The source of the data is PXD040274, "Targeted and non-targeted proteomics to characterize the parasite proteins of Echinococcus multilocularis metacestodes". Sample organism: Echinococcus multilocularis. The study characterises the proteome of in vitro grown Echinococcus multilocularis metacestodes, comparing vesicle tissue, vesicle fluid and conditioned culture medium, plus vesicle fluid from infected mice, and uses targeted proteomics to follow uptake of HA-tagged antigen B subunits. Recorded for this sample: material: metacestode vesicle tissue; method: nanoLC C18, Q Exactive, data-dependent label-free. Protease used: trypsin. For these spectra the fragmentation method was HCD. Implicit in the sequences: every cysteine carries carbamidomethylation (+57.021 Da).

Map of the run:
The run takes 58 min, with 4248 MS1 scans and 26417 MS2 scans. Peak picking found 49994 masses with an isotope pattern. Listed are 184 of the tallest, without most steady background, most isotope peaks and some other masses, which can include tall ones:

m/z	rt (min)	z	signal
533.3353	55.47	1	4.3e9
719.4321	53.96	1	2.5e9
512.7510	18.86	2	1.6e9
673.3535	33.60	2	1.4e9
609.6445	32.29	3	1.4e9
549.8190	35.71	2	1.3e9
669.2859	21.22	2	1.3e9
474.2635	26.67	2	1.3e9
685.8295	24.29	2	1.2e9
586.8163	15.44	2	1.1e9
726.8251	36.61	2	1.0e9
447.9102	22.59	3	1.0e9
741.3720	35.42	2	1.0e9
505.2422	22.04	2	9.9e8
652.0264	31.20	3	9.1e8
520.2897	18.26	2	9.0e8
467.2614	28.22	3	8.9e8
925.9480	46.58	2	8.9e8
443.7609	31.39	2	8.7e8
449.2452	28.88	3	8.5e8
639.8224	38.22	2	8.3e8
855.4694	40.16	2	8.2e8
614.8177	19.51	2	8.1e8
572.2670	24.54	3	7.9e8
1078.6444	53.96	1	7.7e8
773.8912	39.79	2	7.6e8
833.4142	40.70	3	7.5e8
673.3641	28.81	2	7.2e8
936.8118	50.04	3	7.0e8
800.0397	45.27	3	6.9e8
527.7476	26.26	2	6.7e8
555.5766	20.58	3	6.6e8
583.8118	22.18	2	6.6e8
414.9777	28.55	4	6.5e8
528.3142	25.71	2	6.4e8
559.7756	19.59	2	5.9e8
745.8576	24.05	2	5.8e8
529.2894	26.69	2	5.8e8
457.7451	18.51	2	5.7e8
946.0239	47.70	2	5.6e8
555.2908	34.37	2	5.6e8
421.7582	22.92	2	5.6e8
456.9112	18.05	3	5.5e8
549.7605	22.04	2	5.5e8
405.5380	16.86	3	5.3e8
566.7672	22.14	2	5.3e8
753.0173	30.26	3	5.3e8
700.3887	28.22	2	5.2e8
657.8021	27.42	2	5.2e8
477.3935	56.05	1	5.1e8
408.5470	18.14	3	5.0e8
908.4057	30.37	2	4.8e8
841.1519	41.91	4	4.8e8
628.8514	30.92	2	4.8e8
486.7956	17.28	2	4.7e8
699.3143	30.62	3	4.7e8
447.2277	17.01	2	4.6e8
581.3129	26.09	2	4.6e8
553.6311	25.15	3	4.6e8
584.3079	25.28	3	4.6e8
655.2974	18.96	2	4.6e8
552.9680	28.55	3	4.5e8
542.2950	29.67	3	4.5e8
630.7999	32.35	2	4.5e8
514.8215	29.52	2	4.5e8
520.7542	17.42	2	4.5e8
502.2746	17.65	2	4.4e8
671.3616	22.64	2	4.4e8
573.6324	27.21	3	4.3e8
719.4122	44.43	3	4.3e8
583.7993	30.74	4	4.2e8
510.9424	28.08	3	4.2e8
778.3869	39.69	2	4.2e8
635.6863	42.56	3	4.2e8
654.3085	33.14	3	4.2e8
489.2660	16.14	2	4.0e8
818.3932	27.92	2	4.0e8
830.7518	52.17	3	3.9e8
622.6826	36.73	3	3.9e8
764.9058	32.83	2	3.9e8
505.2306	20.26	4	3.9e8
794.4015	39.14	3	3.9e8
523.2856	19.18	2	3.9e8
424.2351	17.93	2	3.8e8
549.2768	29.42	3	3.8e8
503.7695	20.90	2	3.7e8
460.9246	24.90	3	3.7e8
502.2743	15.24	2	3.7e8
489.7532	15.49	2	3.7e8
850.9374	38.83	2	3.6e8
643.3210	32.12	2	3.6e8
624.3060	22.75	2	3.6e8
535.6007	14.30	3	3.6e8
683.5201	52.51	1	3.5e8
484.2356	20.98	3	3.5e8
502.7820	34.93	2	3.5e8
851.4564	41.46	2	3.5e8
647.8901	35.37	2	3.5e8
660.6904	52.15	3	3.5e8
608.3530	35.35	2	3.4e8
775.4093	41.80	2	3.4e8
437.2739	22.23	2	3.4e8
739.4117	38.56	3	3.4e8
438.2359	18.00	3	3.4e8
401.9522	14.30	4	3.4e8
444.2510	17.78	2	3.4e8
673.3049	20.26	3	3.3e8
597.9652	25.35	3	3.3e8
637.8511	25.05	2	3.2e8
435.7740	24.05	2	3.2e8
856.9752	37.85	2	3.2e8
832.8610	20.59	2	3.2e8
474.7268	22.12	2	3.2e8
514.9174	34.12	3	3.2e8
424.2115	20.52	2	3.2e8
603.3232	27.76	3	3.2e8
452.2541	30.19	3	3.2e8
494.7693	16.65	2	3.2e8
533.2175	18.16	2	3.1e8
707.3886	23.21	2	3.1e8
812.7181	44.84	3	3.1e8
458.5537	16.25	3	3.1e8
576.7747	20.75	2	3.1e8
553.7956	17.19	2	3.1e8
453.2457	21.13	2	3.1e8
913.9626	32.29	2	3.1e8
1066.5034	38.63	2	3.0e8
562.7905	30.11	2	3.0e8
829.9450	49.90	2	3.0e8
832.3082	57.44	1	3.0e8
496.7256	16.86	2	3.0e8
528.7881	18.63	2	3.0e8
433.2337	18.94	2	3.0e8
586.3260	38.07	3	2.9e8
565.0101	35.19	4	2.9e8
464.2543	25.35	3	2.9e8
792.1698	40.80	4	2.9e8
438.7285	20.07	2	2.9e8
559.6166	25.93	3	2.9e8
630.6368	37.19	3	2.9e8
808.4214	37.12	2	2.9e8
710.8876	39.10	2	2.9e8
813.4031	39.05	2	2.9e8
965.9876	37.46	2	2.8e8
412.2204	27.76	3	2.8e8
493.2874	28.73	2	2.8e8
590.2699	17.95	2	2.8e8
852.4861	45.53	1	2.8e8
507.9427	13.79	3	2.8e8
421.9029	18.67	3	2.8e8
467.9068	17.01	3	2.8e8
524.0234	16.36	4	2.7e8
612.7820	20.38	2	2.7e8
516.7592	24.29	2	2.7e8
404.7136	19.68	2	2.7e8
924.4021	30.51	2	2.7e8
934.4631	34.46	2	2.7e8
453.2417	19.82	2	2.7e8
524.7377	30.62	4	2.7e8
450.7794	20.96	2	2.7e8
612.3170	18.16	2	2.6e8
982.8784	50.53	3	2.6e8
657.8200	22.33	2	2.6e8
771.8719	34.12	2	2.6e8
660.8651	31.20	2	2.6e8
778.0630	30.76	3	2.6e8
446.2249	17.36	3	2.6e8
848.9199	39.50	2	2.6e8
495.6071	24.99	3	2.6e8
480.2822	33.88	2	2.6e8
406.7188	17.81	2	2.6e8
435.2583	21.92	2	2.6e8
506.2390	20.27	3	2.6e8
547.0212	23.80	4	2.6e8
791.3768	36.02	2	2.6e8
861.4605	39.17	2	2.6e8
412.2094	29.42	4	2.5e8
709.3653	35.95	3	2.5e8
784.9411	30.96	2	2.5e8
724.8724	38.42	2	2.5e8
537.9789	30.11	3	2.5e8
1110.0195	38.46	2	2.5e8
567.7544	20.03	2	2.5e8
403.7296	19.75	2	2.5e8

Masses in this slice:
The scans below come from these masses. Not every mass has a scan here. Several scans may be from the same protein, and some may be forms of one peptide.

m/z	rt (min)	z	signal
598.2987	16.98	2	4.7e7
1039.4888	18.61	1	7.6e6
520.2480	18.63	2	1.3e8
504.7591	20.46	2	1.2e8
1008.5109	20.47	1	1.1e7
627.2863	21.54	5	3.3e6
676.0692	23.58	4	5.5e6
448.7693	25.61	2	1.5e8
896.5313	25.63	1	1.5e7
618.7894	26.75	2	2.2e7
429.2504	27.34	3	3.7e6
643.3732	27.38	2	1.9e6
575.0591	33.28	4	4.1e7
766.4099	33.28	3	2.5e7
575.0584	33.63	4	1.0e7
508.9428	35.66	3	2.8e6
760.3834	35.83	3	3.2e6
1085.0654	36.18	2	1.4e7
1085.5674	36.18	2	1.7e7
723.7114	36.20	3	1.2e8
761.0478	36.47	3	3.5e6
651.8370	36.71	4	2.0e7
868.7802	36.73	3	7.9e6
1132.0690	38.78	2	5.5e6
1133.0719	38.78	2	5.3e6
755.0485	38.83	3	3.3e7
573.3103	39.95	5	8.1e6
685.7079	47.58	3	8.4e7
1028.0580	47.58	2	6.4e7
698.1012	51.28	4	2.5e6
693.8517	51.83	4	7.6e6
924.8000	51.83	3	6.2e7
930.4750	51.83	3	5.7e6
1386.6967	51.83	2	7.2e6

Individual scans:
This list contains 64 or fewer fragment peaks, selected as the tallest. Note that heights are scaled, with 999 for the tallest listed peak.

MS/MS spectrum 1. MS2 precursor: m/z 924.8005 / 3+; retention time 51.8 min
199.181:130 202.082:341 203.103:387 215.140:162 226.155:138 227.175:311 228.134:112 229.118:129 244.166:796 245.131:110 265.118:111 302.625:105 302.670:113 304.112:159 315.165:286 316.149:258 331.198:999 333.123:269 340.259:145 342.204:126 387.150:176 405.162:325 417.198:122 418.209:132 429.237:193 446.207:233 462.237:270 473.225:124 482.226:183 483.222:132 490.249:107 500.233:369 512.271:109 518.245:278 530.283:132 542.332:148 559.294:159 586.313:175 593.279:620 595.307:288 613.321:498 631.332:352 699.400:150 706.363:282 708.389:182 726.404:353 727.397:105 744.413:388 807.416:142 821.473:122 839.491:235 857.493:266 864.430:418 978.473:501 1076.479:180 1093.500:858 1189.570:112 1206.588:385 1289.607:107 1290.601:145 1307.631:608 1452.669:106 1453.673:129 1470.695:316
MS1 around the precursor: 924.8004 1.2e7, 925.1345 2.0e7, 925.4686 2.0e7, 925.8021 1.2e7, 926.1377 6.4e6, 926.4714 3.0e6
Assigned peaks: 199.181 int. LL-CO, 202.082 int. SN, 203.103 b2, 215.140 int. TL, 226.155 y2-H2O, 227.175 int. LL, 228.134 int. NL, 229.118 int. DL, 244.166 y2, 245.131 int. LM, 265.118 int. YT, 304.112 int. TSD, 315.165 int. SNL, 316.149 int. SDL, 331.198 y3, 333.123 int. MSN, 340.259 int. LLL, 342.204 int. DLL, 387.150 b4-H2O, 405.162 b4, 417.198 int. TSDL, 429.237 int. SDLL, 446.207 int. LMSN, 462.237 y4, 490.249 a5, 500.233 b5-H2O, 518.245 b5, 593.279 y5, 613.321 b6-H2O, 631.332 b6, 706.363 y6, 726.404 b7-H2O, 744.413 b7, 807.416 y7, 839.491 b8-H2O, 857.493 b8, 864.430 y8, 978.473 y9, 1076.479 y10-NH3, 1093.500 y10, 1206.588 y11, 1290.601 y12-NH3, 1307.631 y12, 1453.673 y13-NH3, 1470.695 y13
Call: TTSDLLLLMSNLYTLDNGTIMMSPK, very high
Source protein: UTP--glucose-1-phosphate uridylyltransferase (EmuJ_000843500, A0A068Y7S5)

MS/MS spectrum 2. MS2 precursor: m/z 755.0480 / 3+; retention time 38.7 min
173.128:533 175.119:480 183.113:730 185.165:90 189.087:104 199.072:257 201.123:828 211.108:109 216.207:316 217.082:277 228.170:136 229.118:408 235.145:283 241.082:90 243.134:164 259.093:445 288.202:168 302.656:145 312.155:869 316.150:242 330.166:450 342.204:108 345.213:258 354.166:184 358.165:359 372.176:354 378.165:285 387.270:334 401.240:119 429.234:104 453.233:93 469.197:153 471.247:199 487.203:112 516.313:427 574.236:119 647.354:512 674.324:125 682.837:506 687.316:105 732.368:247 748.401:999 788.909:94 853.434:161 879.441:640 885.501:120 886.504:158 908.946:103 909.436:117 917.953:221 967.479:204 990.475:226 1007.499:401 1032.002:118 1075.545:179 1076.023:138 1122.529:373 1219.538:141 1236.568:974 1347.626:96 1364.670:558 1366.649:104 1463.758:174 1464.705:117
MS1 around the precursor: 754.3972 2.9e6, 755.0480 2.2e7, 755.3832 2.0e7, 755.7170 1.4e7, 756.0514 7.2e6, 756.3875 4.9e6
Assigned peaks: 173.128 a2, 175.119 y1, 183.113 b2-H2O, 189.087 int. SE-CO, 199.072 int. SE-H2O, 201.123 b2, 211.108 int. EV-H2O, 217.082 int. SE, 228.170 int. VK, 229.118 int. EV, 241.082 int. EE-H2O, 243.134 int. EL, 259.093 int. EE, 288.202 y2, 312.155 b3-H2O, 316.150 int. SEV, 330.166 b3, 342.204 int. ELV, 354.166 int. EEL-H2O, 372.176 int. EEL, 387.270 y3, 401.240 a4, 429.234 b4, 471.247 int. VEEL, 487.203 int. EVEE, 516.313 y4, 647.354 y5, 674.324 y11-NH3++, 682.837 y11++, 687.316 b6, 732.368 y12++, 748.401 y6, 788.909 y13++, 853.434 y14++, 879.441 y7, 908.946 y15-H2O++, 909.436 y15-NH3++, 917.953 y15++, 967.479 y16++, 990.475 y8-NH3, 1007.499 y8, 1032.002 y17++, 1122.529 y9, 1219.538 y10-NH3, 1236.568 y10, 1347.626 y11-NH3, 1364.670 y11
Call: LSEVEELVKNDQMTMEVIR, very high
Source protein: UTP--glucose-1-phosphate uridylyltransferase (EmuJ_000843500, A0A068Y7S5)

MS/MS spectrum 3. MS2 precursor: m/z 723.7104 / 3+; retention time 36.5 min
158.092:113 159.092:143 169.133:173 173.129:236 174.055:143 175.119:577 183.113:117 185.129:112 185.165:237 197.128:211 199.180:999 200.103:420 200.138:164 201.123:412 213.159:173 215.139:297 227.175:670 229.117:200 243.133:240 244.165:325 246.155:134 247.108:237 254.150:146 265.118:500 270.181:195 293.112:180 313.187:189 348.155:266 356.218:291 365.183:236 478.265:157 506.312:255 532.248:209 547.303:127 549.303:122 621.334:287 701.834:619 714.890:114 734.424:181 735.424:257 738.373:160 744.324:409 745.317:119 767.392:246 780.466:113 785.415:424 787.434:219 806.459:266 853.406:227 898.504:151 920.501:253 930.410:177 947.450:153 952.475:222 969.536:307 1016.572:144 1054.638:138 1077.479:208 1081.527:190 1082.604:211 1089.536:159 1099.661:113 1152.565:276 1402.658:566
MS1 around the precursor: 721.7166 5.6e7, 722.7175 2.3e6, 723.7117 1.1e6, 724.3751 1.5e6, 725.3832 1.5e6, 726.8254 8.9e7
Assigned peaks: 158.092 y1-NH3, 175.119 y1, 199.180 a2, 227.175 b2, 313.187 int. IAQ, 356.218 b3, 701.834 y12++, 738.373 y6, 853.406 y7, 952.475 y8, 1089.536 y9, 1402.658 y12
Call: LLEIAQVPSEHVDEFTSVR, high
Source protein: UTP--glucose-1-phosphate uridylyltransferase (EmuJ_000843500, A0A068Y7S5)

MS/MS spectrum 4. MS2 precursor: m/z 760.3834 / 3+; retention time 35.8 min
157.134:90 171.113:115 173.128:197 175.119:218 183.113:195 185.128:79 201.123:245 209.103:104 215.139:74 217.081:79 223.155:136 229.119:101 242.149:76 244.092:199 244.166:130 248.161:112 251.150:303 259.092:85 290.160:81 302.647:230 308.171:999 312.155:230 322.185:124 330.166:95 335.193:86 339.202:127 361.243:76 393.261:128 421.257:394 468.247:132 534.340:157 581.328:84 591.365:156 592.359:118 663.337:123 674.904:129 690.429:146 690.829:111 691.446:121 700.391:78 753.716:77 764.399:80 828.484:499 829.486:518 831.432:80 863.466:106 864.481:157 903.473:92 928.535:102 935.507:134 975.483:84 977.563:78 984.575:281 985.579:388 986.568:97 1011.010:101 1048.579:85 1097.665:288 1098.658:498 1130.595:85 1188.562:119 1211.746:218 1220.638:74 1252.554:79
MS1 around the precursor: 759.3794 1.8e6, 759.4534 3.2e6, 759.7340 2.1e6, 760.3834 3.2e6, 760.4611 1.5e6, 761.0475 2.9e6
Compared with scan 2, this peptide measures about 16.01 Da heavier. Shared peaks include scan 2's b2, b3 and y1. Shifted by that mass, divided by the ion's charge: scan 2's y6 to 764.399, y10 to 1252.554, y11++ to 690.829, y16++ to 975.483.
Assigned peaks: 173.128 a2, 175.119 y1, 183.113 b2-H2O, 201.123 b2, 312.155 b3-H2O, 330.166 b3, 663.337 y5, 690.829 y11++, 764.399 y6, 831.432 y7-CH4SO, 975.483 y16++, 1188.562 y10-CH4SO, 1252.554 y10
Call: LSEVEELVKNDQMTM(+15.99)EVIR, high
Source protein: UTP--glucose-1-phosphate uridylyltransferase (EmuJ_000843500, A0A068Y7S5)

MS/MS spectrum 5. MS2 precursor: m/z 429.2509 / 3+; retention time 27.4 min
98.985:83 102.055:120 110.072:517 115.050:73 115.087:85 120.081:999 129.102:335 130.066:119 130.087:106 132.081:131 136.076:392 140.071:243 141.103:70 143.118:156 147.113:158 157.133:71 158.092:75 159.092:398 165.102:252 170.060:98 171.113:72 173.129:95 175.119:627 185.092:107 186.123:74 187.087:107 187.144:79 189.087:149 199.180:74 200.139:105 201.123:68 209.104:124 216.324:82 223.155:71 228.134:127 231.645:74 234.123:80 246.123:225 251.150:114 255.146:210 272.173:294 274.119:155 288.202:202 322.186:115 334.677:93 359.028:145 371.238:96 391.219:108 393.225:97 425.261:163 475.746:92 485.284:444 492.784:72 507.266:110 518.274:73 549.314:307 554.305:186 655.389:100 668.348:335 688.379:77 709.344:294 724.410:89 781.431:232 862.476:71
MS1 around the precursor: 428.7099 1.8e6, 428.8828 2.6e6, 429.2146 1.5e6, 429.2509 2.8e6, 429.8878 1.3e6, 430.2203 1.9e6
Assigned peaks: 120.081 imm F, 158.092 y1-NH3, 175.119 y1, 186.123 y3++, 234.123 a2, 255.146 y2-NH3, 272.173 y2, 371.238 y3, 485.284 y4, 518.274 b5, 655.389 y6, 688.379 b7
Call: NFKGAIGINVPR, very high
Source protein: UTP--glucose-1-phosphate uridylyltransferase (EmuJ_000843500, A0A068Y7S5)

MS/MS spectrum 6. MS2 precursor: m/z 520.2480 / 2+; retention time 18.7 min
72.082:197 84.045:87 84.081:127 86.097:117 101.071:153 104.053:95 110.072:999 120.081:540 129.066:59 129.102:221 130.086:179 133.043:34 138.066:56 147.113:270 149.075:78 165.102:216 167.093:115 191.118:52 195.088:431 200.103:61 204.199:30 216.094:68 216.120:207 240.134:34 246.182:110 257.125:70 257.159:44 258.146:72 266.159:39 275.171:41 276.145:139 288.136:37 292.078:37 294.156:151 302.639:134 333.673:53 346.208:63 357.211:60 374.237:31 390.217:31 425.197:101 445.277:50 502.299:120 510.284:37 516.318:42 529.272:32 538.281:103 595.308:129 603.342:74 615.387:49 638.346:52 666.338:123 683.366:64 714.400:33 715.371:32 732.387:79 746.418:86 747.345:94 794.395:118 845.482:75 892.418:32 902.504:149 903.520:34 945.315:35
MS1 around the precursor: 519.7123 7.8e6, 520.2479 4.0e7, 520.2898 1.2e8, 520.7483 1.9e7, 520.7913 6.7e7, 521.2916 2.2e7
Assigned peaks: 84.045 imm E-H2O, 84.081 imm K-NH3, 86.097 imm L/I, 101.071 imm Q, 120.081 imm F, 129.102 y1-H2O, 130.086 y1-NH3, 133.043 imm C(cam), 147.113 y1, 257.159 y2-H2O, 258.146 y2-NH3, 275.171 y2, 346.208 y3, 516.318 y5, 603.342 y6, 732.387 y7, 892.418 y8
Call: FCESGLAQK, very high
Source protein: UTP--glucose-1-phosphate uridylyltransferase (EmuJ_000843500, A0A068Y7S5)
Probable co-eluting peptide: HGVMIGAQVK (2+, m/z 520.29): 195.088 b2, 246.182 y2, 294.156 b3, 374.237 y3, 425.197 b4, 445.277 y4, 502.299 y5, 538.281 b5, 666.338 b7, 746.418 y7, 794.395 b8

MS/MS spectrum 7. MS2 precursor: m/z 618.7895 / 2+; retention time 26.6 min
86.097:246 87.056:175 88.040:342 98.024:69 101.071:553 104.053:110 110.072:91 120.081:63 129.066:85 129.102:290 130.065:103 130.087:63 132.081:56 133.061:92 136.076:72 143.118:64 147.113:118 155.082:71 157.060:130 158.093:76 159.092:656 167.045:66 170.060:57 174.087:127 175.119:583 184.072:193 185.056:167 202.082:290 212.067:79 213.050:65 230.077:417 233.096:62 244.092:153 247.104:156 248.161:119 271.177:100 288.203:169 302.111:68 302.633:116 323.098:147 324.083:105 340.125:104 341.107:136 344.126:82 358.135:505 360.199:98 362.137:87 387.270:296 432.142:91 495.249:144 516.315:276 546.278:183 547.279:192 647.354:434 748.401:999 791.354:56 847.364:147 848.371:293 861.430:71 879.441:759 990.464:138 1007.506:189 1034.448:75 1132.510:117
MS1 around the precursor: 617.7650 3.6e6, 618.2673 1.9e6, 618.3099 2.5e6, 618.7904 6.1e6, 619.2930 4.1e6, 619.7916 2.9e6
Compared with scan 2, the neutral mass is about 1026.56 Da lighter. The peaks in common include that scan's y1, y2, y3, y4, y5, y6, y7 and y8.
Assigned peaks: 86.097 imm L/I, 87.056 a1, 88.040 imm D, 101.071 imm Q, 104.053 imm M, 158.093 y1-NH3, 175.119 y1, 202.082 a2, 212.067 b2-H2O, 213.050 b2-NH3, 230.077 b2, 233.096 int. MT, 244.092 int. DQ, 271.177 y2-NH3, 288.203 y2, 340.125 b3-H2O, 341.107 b3-NH3, 344.126 int. TME-H2O, 358.135 b3, 362.137 int. TME, 387.270 y3, 495.249 y8-H2O++, 516.315 y4, 647.354 y5, 748.401 y6, 861.430 y7-H2O, 879.441 y7, 1007.506 y8
Call: NDQMTMEVIR, very high
Source protein: UTP--glucose-1-phosphate uridylyltransferase (EmuJ_000843500, A0A068Y7S5)

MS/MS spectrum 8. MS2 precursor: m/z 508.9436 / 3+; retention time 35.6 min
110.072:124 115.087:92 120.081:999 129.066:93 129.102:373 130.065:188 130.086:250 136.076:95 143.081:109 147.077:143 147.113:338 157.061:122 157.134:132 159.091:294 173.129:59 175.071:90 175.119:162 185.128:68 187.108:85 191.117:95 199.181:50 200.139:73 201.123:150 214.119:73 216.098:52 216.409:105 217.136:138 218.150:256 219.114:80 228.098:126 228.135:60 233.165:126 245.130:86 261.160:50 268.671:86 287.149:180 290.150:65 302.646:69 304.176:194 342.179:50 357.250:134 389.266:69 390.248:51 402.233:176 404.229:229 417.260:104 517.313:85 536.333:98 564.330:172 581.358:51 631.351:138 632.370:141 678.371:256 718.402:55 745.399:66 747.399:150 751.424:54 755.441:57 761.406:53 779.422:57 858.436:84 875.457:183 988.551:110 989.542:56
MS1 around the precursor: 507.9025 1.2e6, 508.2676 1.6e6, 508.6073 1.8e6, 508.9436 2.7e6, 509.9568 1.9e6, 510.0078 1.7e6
Assigned peaks: 120.081 imm F, 129.102 y1-H2O, 130.086 y1-NH3, 147.113 y1, 159.091 imm W, 200.139 y2-H2O, 201.123 y2-NH3, 216.098 int. NT, 218.150 y2, 228.135 int. NL, 233.165 int. IF-CO, 261.160 int. IF, 287.149 b2-NH3, 304.176 b2, 342.179 int. NNL, 389.266 a3, 404.229 y3, 417.260 b3, 517.313 y4, 536.333 a4, 564.330 b4, 631.351 y5, 678.371 b5, 745.399 y6, 751.424 a6, 761.406 b6-H2O, 779.422 b6, 875.457 b7-H2O
Call: FRIFNTNNLWAK via the M+1 peak, very high
Source protein: UTP--glucose-1-phosphate uridylyltransferase (EmuJ_000843500, A0A068Y7S5)

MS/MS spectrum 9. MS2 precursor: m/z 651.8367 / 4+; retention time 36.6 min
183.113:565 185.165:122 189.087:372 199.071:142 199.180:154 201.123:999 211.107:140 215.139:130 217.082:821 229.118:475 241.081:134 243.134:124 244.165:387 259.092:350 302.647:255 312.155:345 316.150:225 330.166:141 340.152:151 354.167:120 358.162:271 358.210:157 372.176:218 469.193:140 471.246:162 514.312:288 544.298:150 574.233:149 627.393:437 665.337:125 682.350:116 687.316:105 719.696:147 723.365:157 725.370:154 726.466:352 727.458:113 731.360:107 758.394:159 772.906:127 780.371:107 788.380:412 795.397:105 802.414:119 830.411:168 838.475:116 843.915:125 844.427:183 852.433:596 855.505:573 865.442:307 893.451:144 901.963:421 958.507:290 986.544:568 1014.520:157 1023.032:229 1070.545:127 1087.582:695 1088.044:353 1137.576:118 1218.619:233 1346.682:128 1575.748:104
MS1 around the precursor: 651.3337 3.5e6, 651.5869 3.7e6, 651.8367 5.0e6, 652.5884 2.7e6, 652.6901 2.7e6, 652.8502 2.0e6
Assigned peaks: 183.113 b2-H2O, 189.087 int. SE-CO, 199.071 int. SE-H2O, 201.123 b2, 211.107 int. EV-H2O, 215.139 int. EL-CO, 217.082 int. SE, 229.118 int. EV, 241.081 int. EE-H2O, 243.134 int. EL, 244.165 y2, 259.092 int. EE, 312.155 b3-H2O, 316.150 int. SEV, 330.166 b3, 340.152 int. EVE-H2O, 354.167 int. EEL-H2O, 358.162 int. EVE, 358.210 y3, 372.176 int. EEL, 471.246 int. VEEL, 514.312 y4, 544.298 y9++, 627.393 y5, 665.337 y11-NH3++, 682.350 y17+++, 687.316 b6, 725.370 y18+++, 726.466 y6, 731.360 y12++, 758.394 y19+++, 788.380 y13++, 830.411 y21+++, 838.475 y7-NH3, 843.915 y14-NH3++, 852.433 y14++, 855.505 y7, 893.451 y15-NH3++, 901.963 y15++, 958.507 y16++, 986.544 y8, 1014.520 y17-NH3++, 1023.032 y17++, 1087.582 y9, 1218.619 y10, 1346.682 y11, 1575.748 y13
Call: LSEVEELVKNDQMTMEVIRNPK via the M+2 peak, very high
Source protein: UTP--glucose-1-phosphate uridylyltransferase (EmuJ_000843500, A0A068Y7S5)

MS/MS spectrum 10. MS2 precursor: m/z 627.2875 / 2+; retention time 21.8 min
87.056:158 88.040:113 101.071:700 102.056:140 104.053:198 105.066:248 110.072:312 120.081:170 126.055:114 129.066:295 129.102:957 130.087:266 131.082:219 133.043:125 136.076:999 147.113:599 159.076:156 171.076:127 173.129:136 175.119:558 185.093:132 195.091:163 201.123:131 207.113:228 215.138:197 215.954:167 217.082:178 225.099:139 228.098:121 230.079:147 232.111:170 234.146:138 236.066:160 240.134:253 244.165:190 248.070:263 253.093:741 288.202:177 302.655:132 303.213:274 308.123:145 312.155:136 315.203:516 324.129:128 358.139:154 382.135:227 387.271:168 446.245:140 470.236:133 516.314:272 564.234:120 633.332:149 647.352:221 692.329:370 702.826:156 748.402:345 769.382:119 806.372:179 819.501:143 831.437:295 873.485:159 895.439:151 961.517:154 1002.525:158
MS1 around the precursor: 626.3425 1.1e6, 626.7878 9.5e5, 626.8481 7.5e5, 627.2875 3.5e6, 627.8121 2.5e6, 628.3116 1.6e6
Assigned peaks: 87.056 a1, 88.040 imm D, 101.071 imm Q, 102.056 imm E, 104.053 imm M, 175.119 y1, 230.079 b2, 288.202 y2, 358.139 b3, 387.271 y3, 516.314 y4, 647.352 y5, 748.402 y6, 831.437 y7-CH4SO, 895.439 y7
Call: NDQM(+15.99)TMEVIR via the M+1 peak, very high
Source protein: UTP--glucose-1-phosphate uridylyltransferase (EmuJ_000843500, A0A068Y7S5)

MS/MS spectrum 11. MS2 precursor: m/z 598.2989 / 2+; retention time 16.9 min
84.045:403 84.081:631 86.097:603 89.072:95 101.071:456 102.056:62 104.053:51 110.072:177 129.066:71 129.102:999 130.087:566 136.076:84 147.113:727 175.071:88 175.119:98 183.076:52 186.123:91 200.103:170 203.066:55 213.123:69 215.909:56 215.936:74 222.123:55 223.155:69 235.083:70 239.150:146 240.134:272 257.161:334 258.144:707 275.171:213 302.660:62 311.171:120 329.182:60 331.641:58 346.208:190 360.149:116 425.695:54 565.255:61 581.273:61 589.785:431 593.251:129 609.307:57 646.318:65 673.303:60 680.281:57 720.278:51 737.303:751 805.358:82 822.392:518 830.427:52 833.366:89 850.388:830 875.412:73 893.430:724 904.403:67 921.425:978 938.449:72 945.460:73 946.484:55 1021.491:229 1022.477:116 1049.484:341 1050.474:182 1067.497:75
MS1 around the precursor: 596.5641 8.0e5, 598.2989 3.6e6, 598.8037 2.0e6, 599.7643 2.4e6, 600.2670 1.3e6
Compared with scan 6, the neutral mass is about 156.10 Da heavier. The peaks in common include scan 6's y1, y2 and y3.
Assigned peaks: 84.045 imm E-H2O, 84.081 imm K-NH3, 86.097 imm L/I, 101.071 imm Q, 102.056 imm E, 129.102 y1-H2O, 130.087 y1-NH3, 147.113 y1, 200.103 int. AQ, 257.161 y2-H2O, 258.144 y2-NH3, 275.171 y2, 329.182 y3-NH3, 331.641 b5-H2O++, 346.208 y3, 360.149 b6-H2O++, 425.695 b7++, 565.255 a4, 589.785 precursor-NH3++, 593.251 b4, 680.281 b5, 720.278 b6-NH3, 737.303 b6, 822.392 a7, 833.366 b7-NH3, 850.388 b7, 893.430 a8, 904.403 b8-NH3, 921.425 b8, 1021.491 a9, 1049.484 b9
Call: RFCESGLAQK, very high
Source protein: UTP--glucose-1-phosphate uridylyltransferase (EmuJ_000843500, A0A068Y7S5)

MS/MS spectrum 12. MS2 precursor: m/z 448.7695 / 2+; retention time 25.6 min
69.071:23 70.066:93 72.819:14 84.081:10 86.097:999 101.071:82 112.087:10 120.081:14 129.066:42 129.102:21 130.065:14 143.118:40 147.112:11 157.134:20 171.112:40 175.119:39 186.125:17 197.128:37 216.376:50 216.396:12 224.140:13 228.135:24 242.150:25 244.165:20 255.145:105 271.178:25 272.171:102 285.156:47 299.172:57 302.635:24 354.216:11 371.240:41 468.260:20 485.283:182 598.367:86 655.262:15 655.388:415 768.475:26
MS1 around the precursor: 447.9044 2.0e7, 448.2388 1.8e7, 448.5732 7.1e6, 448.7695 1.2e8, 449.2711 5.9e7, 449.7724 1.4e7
Compared with scan 5, this peptide measures about 389.21 Da lighter. Recurring here: scan 5's y1, y2, y3, y4 and y6. Shifted by that mass: scan 5's b5 to 129.066 (b2 here), b7 to 299.172 (b4 here).
Assigned peaks: 70.066 imm P, 86.097 imm L/I, 101.071 a2, 112.087 imm R-NH3, 129.066 b2, 143.118 int. IG-CO, 171.112 int. IG, 175.119 y1, 197.128 int. VP, 224.140 b3-H2O, 228.135 int. IN, 242.150 b3, 255.145 y2-NH3, 271.178 a4, 272.171 y2, 285.156 int. GIN, 299.172 b4, 354.216 y3-NH3, 371.240 y3, 468.260 y4-NH3, 485.283 y4, 598.367 y5, 655.388 y6, 768.475 y7
Call: GAIGINVPR, very high
Source protein: UTP--glucose-1-phosphate uridylyltransferase (EmuJ_000843500, A0A068Y7S5)

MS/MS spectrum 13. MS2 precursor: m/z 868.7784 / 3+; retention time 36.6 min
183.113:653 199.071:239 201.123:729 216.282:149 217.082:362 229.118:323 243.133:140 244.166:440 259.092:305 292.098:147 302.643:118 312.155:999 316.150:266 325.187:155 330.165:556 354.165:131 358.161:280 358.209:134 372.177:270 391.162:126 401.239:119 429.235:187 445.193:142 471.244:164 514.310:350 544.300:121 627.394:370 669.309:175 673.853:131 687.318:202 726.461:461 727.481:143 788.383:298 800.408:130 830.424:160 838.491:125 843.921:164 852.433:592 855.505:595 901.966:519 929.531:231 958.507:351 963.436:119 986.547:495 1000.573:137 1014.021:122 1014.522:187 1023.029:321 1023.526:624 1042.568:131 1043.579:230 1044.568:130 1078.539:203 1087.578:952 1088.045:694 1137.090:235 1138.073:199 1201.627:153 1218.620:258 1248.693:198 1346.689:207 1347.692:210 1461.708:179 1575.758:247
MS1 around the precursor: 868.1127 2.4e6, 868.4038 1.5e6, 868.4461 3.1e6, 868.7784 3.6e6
Assigned peaks: 183.113 b2-H2O, 199.071 int. SE-H2O, 201.123 b2, 217.082 int. SE, 229.118 int. EV, 243.133 int. EL, 244.166 y2, 259.092 int. EE, 312.155 b3-H2O, 316.150 int. SEV, 330.165 b3, 354.165 int. EEL-H2O, 358.161 int. EVE, 358.209 y3, 372.177 int. EEL, 401.239 a4, 429.235 b4, 445.193 int. SEVE, 471.244 int. VEEL, 514.310 y4, 544.300 y9++, 627.394 y5, 669.309 b6-H2O, 673.853 y11++, 687.318 b6, 726.461 y6, 788.383 y13++, 800.408 b7, 843.921 y14-NH3++, 852.433 y14++, 855.505 y7, 901.966 y15++, 958.507 y16++, 986.547 y8, 1014.021 y17-H2O++, 1014.522 y17-NH3++, 1023.029 y17++, 1023.526 y17++ iso1, 1078.539 y18-H2O++, 1137.090 y19++, 1346.689 y11, 1347.692 y11 iso1, 1461.708 y12, 1575.758 y13
Call: LSEVEELVKNDQMTMEVIRNPK via the M+2 peak, very high
Source protein: UTP--glucose-1-phosphate uridylyltransferase (EmuJ_000843500, A0A068Y7S5)

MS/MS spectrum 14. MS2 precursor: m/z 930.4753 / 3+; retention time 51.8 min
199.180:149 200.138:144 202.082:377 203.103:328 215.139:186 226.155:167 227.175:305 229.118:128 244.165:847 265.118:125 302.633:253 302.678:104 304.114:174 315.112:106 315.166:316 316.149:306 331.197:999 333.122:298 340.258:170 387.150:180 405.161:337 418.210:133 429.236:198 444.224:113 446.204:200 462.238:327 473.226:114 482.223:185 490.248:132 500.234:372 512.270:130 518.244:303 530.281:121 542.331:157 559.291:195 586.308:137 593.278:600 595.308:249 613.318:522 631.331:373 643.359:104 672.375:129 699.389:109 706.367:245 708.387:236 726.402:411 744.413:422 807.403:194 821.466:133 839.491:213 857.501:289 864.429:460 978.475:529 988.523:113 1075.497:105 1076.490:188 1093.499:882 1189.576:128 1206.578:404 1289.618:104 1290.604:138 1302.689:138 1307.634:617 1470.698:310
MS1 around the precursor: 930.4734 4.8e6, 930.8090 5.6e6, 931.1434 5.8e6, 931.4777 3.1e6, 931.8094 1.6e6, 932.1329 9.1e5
Assigned peaks: 199.180 int. LL-CO, 202.082 int. SN, 203.103 b2, 215.139 int. TL, 226.155 y2-H2O, 227.175 int. LL, 229.118 int. DL, 244.165 y2, 265.118 int. YT, 304.114 int. TSD, 315.166 int. SNL, 316.149 int. SDL, 331.197 y3, 340.258 int. LLL, 387.150 b4-H2O, 405.161 b4, 429.236 int. SDLL, 444.224 y4-H2O, 462.238 y4, 490.248 a5, 500.234 b5-H2O, 518.244 b5, 593.278 y5, 613.318 b6-H2O, 631.331 b6, 706.367 y6, 726.402 b7-H2O, 744.413 b7, 807.403 y7, 839.491 b8-H2O, 857.501 b8, 864.429 y8, 978.475 y9, 1075.497 y10-H2O, 1093.499 y10, 1206.578 y11, 1289.618 y12-H2O, 1290.604 y12-NH3, 1307.634 y12, 1470.698 y13
Call: TTSDLLLLM(+15.99)SNLYTLDNGTIMMSPK via the M+1 peak, high; TTSDLLLLM(+15.99)SN(+0.98)LYTLDNGTIMMSPK, very low
Deamidation and a 13C precursor both add about 1 Da.
Source protein: UTP--glucose-1-phosphate uridylyltransferase (EmuJ_000843500, A0A068Y7S5)

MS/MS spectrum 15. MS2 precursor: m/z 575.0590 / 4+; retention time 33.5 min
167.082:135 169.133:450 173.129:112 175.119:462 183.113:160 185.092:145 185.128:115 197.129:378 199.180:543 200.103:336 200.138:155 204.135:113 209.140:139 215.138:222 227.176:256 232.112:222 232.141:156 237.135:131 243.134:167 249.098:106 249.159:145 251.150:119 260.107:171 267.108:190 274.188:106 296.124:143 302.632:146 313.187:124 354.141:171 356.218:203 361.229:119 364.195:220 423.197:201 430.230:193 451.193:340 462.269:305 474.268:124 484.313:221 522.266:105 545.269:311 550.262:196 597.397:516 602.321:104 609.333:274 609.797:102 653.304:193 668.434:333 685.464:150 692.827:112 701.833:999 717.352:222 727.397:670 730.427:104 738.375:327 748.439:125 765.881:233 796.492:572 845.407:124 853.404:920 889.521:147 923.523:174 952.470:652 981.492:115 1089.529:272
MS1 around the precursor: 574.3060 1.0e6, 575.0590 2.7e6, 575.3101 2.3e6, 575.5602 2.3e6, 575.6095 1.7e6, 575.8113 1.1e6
Relative to scan 3, the neutral mass is about 128.10 Da heavier. Recurring here: scan 3's b2 and b3. Moved by the same mass, divided by the ion's charge: that scan's y7 to 981.492 (y8 here), y12++ to 765.881 (y13++ here).
Assigned peaks: 199.180 a2, 227.176 b2, 356.218 b3, 609.333 b11++, 717.352 y12++, 765.881 y13++, 981.492 y8
Call: LLEIAQVPSEHVDEFTSVRK, high
Source protein: UTP--glucose-1-phosphate uridylyltransferase (EmuJ_000843500, A0A068Y7S5)

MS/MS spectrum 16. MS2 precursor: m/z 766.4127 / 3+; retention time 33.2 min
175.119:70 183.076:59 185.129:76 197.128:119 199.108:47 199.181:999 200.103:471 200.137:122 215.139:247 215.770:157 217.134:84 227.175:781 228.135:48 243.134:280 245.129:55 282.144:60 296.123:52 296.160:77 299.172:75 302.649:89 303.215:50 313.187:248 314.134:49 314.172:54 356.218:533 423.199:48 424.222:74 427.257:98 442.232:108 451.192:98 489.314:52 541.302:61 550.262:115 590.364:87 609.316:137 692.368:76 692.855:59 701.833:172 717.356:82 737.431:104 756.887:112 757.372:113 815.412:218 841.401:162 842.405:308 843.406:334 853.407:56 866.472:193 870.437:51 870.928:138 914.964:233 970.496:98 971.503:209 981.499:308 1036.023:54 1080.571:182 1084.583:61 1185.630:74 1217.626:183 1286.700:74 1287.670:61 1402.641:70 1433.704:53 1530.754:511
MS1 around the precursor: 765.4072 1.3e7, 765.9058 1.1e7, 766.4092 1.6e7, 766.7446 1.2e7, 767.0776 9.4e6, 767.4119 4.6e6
Same neutral mass as scan 15, at another charge and at about the same time. Shared peaks include that scan's b2, b3, y8 and y12++.
Assigned peaks: 185.129 int. IA, 197.128 int. VP, 199.181 a2, 200.103 int. AQ, 200.137 int. QV-CO, 215.139 int. LE-CO, 227.175 b2, 228.135 int. QV, 243.134 int. LE, 296.123 int. PSE-H2O, 296.160 int. EIA-H2O, 299.172 int. AQV, 303.215 y2, 313.187 int. IAQ, 314.134 int. PSE, 314.172 int. EIA, 356.218 b3, 427.257 int. LEIA, 442.232 int. EIAQ, 451.192 int. PSEH, 489.314 y4, 550.262 int. PSEHV, 590.364 y5, 609.316 y10++, 717.356 y12++, 737.431 y6, 757.372 y13-NH3++, 815.412 y14++, 866.472 y7, 870.437 y15-H2O++, 870.928 y15-NH3++, 914.964 y16++, 971.503 y17++, 981.499 y8, 1036.023 y18++, 1080.571 y9, 1217.626 y10, 1433.704 y12, 1530.754 y13
Call: LLEIAQVPSEHVDEFTSVRK, very high
Source protein: UTP--glucose-1-phosphate uridylyltransferase (EmuJ_000843500, A0A068Y7S5)

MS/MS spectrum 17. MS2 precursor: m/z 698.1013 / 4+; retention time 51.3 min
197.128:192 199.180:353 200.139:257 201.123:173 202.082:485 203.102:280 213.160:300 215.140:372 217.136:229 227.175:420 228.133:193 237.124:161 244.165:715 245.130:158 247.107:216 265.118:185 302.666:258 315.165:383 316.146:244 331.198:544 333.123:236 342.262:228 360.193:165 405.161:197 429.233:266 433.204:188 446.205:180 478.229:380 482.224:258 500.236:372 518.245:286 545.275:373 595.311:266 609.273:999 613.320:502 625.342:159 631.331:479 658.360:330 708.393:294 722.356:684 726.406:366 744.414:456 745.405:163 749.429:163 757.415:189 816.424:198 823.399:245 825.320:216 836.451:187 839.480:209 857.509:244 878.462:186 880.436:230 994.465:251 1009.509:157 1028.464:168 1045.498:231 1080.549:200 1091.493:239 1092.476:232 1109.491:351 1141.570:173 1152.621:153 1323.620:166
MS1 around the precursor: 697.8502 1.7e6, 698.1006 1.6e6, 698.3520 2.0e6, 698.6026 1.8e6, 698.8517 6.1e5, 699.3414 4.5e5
Assigned peaks: 197.128 int. TL-H2O, 199.180 int. LL-CO, 200.139 int. NL-CO, 202.082 int. SN, 203.102 b2, 215.140 int. TL, 217.136 int. LM-CO, 227.175 int. LL, 228.133 int. NL, 237.124 int. YT-CO, 244.165 y2, 245.130 int. LM, 247.107 int. YT-H2O, 265.118 int. YT, 315.165 int. SNL, 331.198 y3, 333.123 int. MSN, 405.161 b4, 429.233 int. SDLL, 446.205 int. LMSN, 478.229 y4, 500.236 b5-H2O, 518.245 b5, 545.275 y5-CH4SO, 609.273 y5, 613.320 b6-H2O, 631.331 b6, 658.360 y6-CH4SO, 722.356 y6, 726.406 b7-H2O, 744.414 b7, 816.424 y8-CH4SO, 823.399 y7, 839.480 b8-H2O, 857.509 b8, 880.436 y8, 994.465 y9, 1045.498 y10-CH4SO, 1091.493 y10-H2O, 1092.476 y10-NH3, 1109.491 y10, 1323.620 y12
Call: TTSDLLLLMSNLYTLDNGTIMM(+15.99)SPK via the M+1 peak, high; TTSDLLLLMSNLYTLDNGTIM(+15.99)MSPK via the M+1 peak, very low
Positional isomers that this scan does not fully resolve.
Source protein: UTP--glucose-1-phosphate uridylyltransferase (EmuJ_000843500, A0A068Y7S5)

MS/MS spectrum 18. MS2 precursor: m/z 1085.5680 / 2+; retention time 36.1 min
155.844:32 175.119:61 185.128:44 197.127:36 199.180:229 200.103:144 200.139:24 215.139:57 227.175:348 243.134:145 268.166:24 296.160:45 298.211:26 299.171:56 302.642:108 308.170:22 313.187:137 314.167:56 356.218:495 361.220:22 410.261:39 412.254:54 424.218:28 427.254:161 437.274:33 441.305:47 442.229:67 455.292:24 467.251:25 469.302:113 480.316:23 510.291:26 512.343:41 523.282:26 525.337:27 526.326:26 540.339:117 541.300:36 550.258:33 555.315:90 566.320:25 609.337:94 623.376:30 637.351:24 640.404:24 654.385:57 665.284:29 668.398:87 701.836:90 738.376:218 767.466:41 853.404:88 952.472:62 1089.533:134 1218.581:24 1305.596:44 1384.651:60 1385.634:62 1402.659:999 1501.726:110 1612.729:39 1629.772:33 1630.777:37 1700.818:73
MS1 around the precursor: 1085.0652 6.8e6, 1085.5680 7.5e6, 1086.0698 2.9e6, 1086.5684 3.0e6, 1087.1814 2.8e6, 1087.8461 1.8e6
Assigned peaks: 175.119 y1, 185.128 int. IA, 197.127 int. VP, 199.180 a2, 200.103 int. AQ, 215.139 int. LE-CO, 227.175 b2, 243.134 int. LE, 299.171 int. AQV, 313.187 int. IAQ, 356.218 b3, 361.220 y3, 412.254 int. IAQV, 427.254 int. LEIA, 441.305 a4, 442.229 int. EIAQ, 469.302 b4, 512.343 a5, 540.339 b5, 550.258 int. PSEHV, 609.337 y5, 640.404 a6, 665.284 int. PSEHVD, 668.398 b6, 701.836 y12++, 738.376 y6, 767.466 b7, 853.404 y7, 952.472 y8, 1089.533 y9, 1218.581 y10, 1305.596 y11, 1384.651 y12-H2O, 1385.634 y12-NH3, 1402.659 y12, 1501.726 y13, 1629.772 y14, 1630.777 y14 iso1, 1700.818 y15
Call: LLEIAQVPSEHVDEFTSVR via the M+1 peak, very high
Source protein: UTP--glucose-1-phosphate uridylyltransferase (EmuJ_000843500, A0A068Y7S5)

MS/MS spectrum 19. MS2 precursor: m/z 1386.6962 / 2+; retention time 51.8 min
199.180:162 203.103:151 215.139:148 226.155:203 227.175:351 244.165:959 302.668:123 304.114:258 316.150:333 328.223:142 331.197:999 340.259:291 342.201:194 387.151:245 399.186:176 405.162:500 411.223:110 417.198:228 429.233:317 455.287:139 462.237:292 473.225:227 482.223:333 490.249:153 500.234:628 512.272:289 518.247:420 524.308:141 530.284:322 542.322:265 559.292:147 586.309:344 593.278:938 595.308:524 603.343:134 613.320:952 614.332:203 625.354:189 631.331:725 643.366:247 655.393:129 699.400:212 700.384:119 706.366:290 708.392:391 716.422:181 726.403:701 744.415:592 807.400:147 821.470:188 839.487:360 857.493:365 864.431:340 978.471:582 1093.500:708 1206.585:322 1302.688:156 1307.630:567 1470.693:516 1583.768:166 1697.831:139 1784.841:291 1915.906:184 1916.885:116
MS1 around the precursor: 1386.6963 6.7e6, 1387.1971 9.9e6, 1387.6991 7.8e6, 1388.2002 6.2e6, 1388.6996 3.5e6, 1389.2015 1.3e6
The same neutral mass as scan 1, at another charge and at about the same time. The peaks in common include that scan's y6, y7, y8, y9, y10, y11, y12 and y13.
Assigned peaks: 199.180 int. LL-CO, 203.103 b2, 215.139 int. TL, 226.155 y2-H2O, 227.175 int. LL, 244.165 y2, 304.114 int. TSD, 316.150 int. SDL, 331.197 y3, 340.259 int. LLL, 342.201 int. DLL, 387.151 b4-H2O, 405.162 b4, 417.198 int. TSDL, 429.233 int. SDLL, 455.287 int. DLLL, 462.237 y4, 490.249 a5, 500.234 b5-H2O, 518.247 b5, 593.278 y5, 613.320 b6-H2O, 631.331 b6, 706.366 y6, 716.422 a7, 726.403 b7-H2O, 744.415 b7, 807.400 y7, 839.487 b8-H2O, 857.493 b8, 864.431 y8, 978.471 y9, 1093.500 y10, 1206.585 y11, 1302.688 b12, 1307.630 y12, 1470.693 y13, 1583.768 y14, 1697.831 y15, 1784.841 y16, 1915.906 y17
Call: TTSDLLLLMSNLYTLDNGTIMMSPK, very high
Source protein: UTP--glucose-1-phosphate uridylyltransferase (EmuJ_000843500, A0A068Y7S5)

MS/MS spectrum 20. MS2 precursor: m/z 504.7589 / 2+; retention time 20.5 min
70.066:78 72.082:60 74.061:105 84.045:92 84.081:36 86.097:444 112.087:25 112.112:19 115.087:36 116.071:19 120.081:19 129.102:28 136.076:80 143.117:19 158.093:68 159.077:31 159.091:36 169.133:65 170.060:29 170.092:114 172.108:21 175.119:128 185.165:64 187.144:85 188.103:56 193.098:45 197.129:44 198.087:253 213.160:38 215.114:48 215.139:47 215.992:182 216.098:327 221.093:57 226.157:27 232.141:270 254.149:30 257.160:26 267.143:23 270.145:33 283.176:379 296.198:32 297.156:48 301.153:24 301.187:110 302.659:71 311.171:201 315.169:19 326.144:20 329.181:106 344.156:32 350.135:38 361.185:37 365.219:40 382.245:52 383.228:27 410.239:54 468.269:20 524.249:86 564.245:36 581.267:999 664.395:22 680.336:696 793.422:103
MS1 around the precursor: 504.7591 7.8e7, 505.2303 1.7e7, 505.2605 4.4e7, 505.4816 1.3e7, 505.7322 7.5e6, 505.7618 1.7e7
Assigned peaks: 72.082 imm V, 74.061 imm T, 84.045 imm E-H2O, 86.097 imm L/I, 112.087 imm R-NH3, 136.076 imm Y, 158.093 y1-NH3, 159.077 int. GT, 175.119 y1, 185.165 int. LV-CO, 187.144 int. TL-CO, 188.103 a3, 193.098 int. GY-CO, 197.129 int. TL-H2O, 198.087 b3-H2O, 213.160 int. LV, 215.114 y2-NH3, 215.139 int. TL, 216.098 b3, 221.093 int. GY, 232.141 y2, 301.187 a4, 311.171 b4-H2O, 329.181 b4, 344.156 y3-NH3, 350.135 int. GYE, 361.185 y3, 410.239 b5-H2O, 524.249 y4, 564.245 y5-NH3, 581.267 y5, 680.336 y6, 793.422 y7
Call: GGTLVGYEGR, very high
Source protein: UTP--glucose-1-phosphate uridylyltransferase (EmuJ_000843500, A0A068Y7S5)

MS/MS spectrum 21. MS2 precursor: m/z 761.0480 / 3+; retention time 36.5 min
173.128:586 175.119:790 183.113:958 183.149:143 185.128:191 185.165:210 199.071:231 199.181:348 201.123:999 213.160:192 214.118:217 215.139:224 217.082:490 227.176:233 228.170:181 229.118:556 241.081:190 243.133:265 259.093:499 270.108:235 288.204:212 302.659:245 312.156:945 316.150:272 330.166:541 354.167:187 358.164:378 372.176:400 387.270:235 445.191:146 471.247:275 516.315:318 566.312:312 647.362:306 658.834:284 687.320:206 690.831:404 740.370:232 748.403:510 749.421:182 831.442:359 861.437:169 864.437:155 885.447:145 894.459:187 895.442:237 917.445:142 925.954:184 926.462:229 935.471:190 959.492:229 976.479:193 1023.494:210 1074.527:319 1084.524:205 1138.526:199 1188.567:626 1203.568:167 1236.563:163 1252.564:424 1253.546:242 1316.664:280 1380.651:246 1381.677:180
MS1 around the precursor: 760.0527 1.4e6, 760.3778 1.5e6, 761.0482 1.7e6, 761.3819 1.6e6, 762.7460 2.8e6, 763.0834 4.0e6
Assigned peaks: 173.128 a2, 175.119 y1, 183.113 b2-H2O, 185.165 int. LV-CO, 199.071 int. SE-H2O, 201.123 b2, 213.160 int. LV, 215.139 int. EL-CO, 217.082 int. SE, 228.170 int. VK, 229.118 int. EV, 241.081 int. EE-H2O, 243.133 int. EL, 259.093 int. EE, 288.204 y2, 312.156 b3-H2O, 316.150 int. SEV, 330.166 b3, 354.167 int. EEL-H2O, 372.176 int. EEL, 387.270 y3, 445.191 int. SEVE, 471.247 int. VEEL, 516.315 y4, 647.362 y5, 658.834 y11-CH4SO++, 687.320 b6, 690.831 y11++, 740.370 y12++, 748.403 y6, 831.442 y7-CH4SO, 861.437 y14++, 895.442 y7, 917.445 y15-NH3++, 925.954 y15++, 926.462 y15++ iso1, 959.492 y8-CH4SO, 1023.494 y8, 1074.527 y18-H2O++, 1138.526 y9, 1188.567 y10-CH4SO, 1252.564 y10, 1316.664 y11-CH4SO, 1380.651 y11
Call: LSEVEELVKNDQM(+15.99)TMEVIR via the M+2 peak, very high
Source protein: UTP--glucose-1-phosphate uridylyltransferase (EmuJ_000843500, A0A068Y7S5)

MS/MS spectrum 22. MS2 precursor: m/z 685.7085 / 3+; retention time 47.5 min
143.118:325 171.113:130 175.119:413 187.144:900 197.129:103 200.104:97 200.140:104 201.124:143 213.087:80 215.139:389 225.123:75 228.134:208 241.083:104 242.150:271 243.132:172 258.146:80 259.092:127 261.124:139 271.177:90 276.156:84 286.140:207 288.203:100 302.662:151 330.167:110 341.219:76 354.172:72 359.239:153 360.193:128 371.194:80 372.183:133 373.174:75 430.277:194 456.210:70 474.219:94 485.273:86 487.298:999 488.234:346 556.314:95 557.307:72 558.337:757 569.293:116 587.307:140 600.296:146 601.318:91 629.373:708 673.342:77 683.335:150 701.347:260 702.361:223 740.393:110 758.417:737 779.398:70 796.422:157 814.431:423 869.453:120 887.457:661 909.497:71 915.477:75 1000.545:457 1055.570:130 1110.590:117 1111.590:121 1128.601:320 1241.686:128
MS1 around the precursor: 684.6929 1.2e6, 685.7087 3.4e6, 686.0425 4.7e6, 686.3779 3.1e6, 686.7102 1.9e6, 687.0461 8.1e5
Assigned peaks: 143.118 int. GI-CO, 171.113 int. GI, 175.119 y1, 187.144 a2, 197.129 b2-H2O, 200.104 int. AAG, 200.140 int. IN-CO, 215.139 b2, 225.123 int. LE-H2O, 228.134 int. IN, 241.083 int. EE-H2O, 242.150 int. IQ, 243.132 int. LE, 258.146 int. SGI, 259.092 int. EE, 271.177 y2-NH3, 288.203 y2, 330.167 b3, 341.219 int. INI, 359.239 y3, 371.194 int. QLE, 373.174 int. LDSG, 430.277 y4, 456.210 b5-H2O, 474.219 b5, 487.298 y5, 558.337 y6, 569.293 b6-H2O, 587.307 b6, 629.373 y7, 683.335 b7-H2O, 701.347 b7, 758.417 y8, 796.422 b8-H2O, 814.431 b8, 869.453 y9-H2O, 887.457 y9, 909.497 b9-H2O, 1000.545 y10, 1055.570 b10, 1110.590 y11-H2O, 1111.590 y11-H2O iso1, 1128.601 y11, 1241.686 y12
Call: TLDSGINIIQLEEAAGAAIR, very high
Source protein: UTP--glucose-1-phosphate uridylyltransferase (EmuJ_000843500, A0A068Y7S5)

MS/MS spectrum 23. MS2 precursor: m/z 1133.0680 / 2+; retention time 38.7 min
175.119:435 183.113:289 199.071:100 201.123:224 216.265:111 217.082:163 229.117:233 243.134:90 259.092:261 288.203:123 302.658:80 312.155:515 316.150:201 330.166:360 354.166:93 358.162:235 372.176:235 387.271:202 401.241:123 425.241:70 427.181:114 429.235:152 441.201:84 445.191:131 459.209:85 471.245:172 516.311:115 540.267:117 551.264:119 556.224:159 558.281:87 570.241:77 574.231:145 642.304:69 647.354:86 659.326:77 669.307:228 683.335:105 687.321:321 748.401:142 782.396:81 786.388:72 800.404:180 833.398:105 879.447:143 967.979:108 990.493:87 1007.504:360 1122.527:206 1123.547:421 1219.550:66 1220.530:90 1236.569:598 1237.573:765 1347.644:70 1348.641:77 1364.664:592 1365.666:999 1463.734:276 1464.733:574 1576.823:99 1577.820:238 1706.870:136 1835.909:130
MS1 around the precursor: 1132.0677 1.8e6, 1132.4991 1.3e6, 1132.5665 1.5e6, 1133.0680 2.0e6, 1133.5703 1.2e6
Assigned peaks: 175.119 y1, 183.113 b2-H2O, 199.071 int. SE-H2O, 201.123 b2, 217.082 int. SE, 229.117 int. EV, 243.134 int. EL, 259.092 int. EE, 288.203 y2, 312.155 b3-H2O, 316.150 int. SEV, 330.166 b3, 354.166 int. EEL-H2O, 358.162 int. EVE, 372.176 int. EEL, 387.271 y3, 401.241 a4, 429.235 b4, 445.191 int. SEVE, 471.245 int. VEEL, 516.311 y4, 540.267 b5-H2O, 558.281 b5, 647.354 y5, 659.326 a6, 669.307 b6-H2O, 683.335 y11++, 687.321 b6, 748.401 y6, 782.396 b7-H2O, 800.404 b7, 879.447 y7, 967.979 y16++, 990.493 y8-NH3, 1007.504 y8, 1122.527 y9, 1123.547 precursor-H2O++, 1219.550 y10-H2O, 1220.530 y10-NH3, 1237.573 y10, 1347.644 y11-H2O, 1348.641 y11-NH3, 1365.666 y11, 1464.733 y12, 1577.820 y13, 1706.870 y14, 1835.909 y15
Call: LSEVEELVKN(+0.98)DQMTMEVIR via the M+1 peak, moderate; LSEVEELVKNDQMTMEVIR via the M+2 peak, very low
Deamidation and a 13C precursor both add about 1 Da.
Source protein: UTP--glucose-1-phosphate uridylyltransferase (EmuJ_000843500, A0A068Y7S5)

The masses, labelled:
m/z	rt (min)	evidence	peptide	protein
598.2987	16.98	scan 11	RFCESGLAQK	UTP--glucose-1-phosphate uridylyltransferase (A0A068Y7S5)
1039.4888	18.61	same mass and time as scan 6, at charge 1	FCESGLAQK	UTP--glucose-1-phosphate uridylyltransferase (A0A068Y7S5)
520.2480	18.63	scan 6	FCESGLAQK	UTP--glucose-1-phosphate uridylyltransferase (A0A068Y7S5)
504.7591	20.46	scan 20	GGTLVGYEGR	UTP--glucose-1-phosphate uridylyltransferase (A0A068Y7S5)
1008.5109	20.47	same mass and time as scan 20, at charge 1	GGTLVGYEGR	UTP--glucose-1-phosphate uridylyltransferase (A0A068Y7S5)
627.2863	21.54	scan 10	NDQM(+15.99)TMEVIR via the M+1 peak	UTP--glucose-1-phosphate uridylyltransferase (A0A068Y7S5)
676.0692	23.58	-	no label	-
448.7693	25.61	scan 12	GAIGINVPR	UTP--glucose-1-phosphate uridylyltransferase (A0A068Y7S5)
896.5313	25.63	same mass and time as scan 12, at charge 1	GAIGINVPR	UTP--glucose-1-phosphate uridylyltransferase (A0A068Y7S5)
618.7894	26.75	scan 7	NDQMTMEVIR	UTP--glucose-1-phosphate uridylyltransferase (A0A068Y7S5)
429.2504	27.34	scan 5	NFKGAIGINVPR	UTP--glucose-1-phosphate uridylyltransferase (A0A068Y7S5)
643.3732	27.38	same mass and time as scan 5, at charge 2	NFKGAIGINVPR	UTP--glucose-1-phosphate uridylyltransferase (A0A068Y7S5)
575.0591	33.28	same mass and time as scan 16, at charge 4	LLEIAQVPSEHVDEFTSVRK	UTP--glucose-1-phosphate uridylyltransferase (A0A068Y7S5)
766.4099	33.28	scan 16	LLEIAQVPSEHVDEFTSVRK	UTP--glucose-1-phosphate uridylyltransferase (A0A068Y7S5)
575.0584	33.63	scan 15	LLEIAQVPSEHVDEFTSVRK	UTP--glucose-1-phosphate uridylyltransferase (A0A068Y7S5)
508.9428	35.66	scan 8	FRIFNTNNLWAK via the M+1 peak	UTP--glucose-1-phosphate uridylyltransferase (A0A068Y7S5)
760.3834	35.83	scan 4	LSEVEELVKNDQMTM(+15.99)EVIR	UTP--glucose-1-phosphate uridylyltransferase (A0A068Y7S5)
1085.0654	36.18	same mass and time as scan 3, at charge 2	LLEIAQVPSEHVDEFTSVR	UTP--glucose-1-phosphate uridylyltransferase (A0A068Y7S5)
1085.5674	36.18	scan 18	LLEIAQVPSEHVDEFTSVR via the M+1 peak	UTP--glucose-1-phosphate uridylyltransferase (A0A068Y7S5)
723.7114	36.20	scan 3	LLEIAQVPSEHVDEFTSVR	UTP--glucose-1-phosphate uridylyltransferase (A0A068Y7S5)
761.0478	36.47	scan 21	LSEVEELVKNDQM(+15.99)TMEVIR via the M+2 peak	UTP--glucose-1-phosphate uridylyltransferase (A0A068Y7S5)
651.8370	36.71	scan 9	LSEVEELVKNDQMTMEVIRNPK via the M+2 peak	UTP--glucose-1-phosphate uridylyltransferase (A0A068Y7S5)
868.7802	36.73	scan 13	LSEVEELVKNDQMTMEVIRNPK via the M+2 peak	UTP--glucose-1-phosphate uridylyltransferase (A0A068Y7S5)
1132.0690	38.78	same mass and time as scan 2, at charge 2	LSEVEELVKNDQMTMEVIR	UTP--glucose-1-phosphate uridylyltransferase (A0A068Y7S5)
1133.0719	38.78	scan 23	LSEVEELVKN(+0.98)DQMTMEVIR via the M+1 peak (uncertain)	UTP--glucose-1-phosphate uridylyltransferase (A0A068Y7S5)
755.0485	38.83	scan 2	LSEVEELVKNDQMTMEVIR	UTP--glucose-1-phosphate uridylyltransferase (A0A068Y7S5)
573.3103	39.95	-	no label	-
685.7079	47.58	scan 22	TLDSGINIIQLEEAAGAAIR	UTP--glucose-1-phosphate uridylyltransferase (A0A068Y7S5)
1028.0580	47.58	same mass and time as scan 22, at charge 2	TLDSGINIIQLEEAAGAAIR	UTP--glucose-1-phosphate uridylyltransferase (A0A068Y7S5)
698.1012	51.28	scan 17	TTSDLLLLMSNLYTLDNGTIMM(+15.99)SPK via the M+1 peak (site uncertain)	UTP--glucose-1-phosphate uridylyltransferase (A0A068Y7S5)
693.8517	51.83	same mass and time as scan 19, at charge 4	TTSDLLLLMSNLYTLDNGTIMMSPK	UTP--glucose-1-phosphate uridylyltransferase (A0A068Y7S5)
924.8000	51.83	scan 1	TTSDLLLLMSNLYTLDNGTIMMSPK	UTP--glucose-1-phosphate uridylyltransferase (A0A068Y7S5)
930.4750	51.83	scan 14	TTSDLLLLM(+15.99)SNLYTLDNGTIMMSPK via the M+1 peak	UTP--glucose-1-phosphate uridylyltransferase (A0A068Y7S5)
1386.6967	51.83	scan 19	TTSDLLLLMSNLYTLDNGTIMMSPK	UTP--glucose-1-phosphate uridylyltransferase (A0A068Y7S5)

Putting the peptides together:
- Scans 1, 2, 3, 4, 5, 6, 7, 8, 9, 10, 11, 12, 13, 14, 15, 16, 17, 18, 19, 20, 21, 22 and 23: 13 peptides of UTP--glucose-1-phosphate uridylyltransferase (EmuJ_000843500, A0A068Y7S5). These scans cover residues 229-238, 291-300, 303-388 and 396-420 of its 507 residues.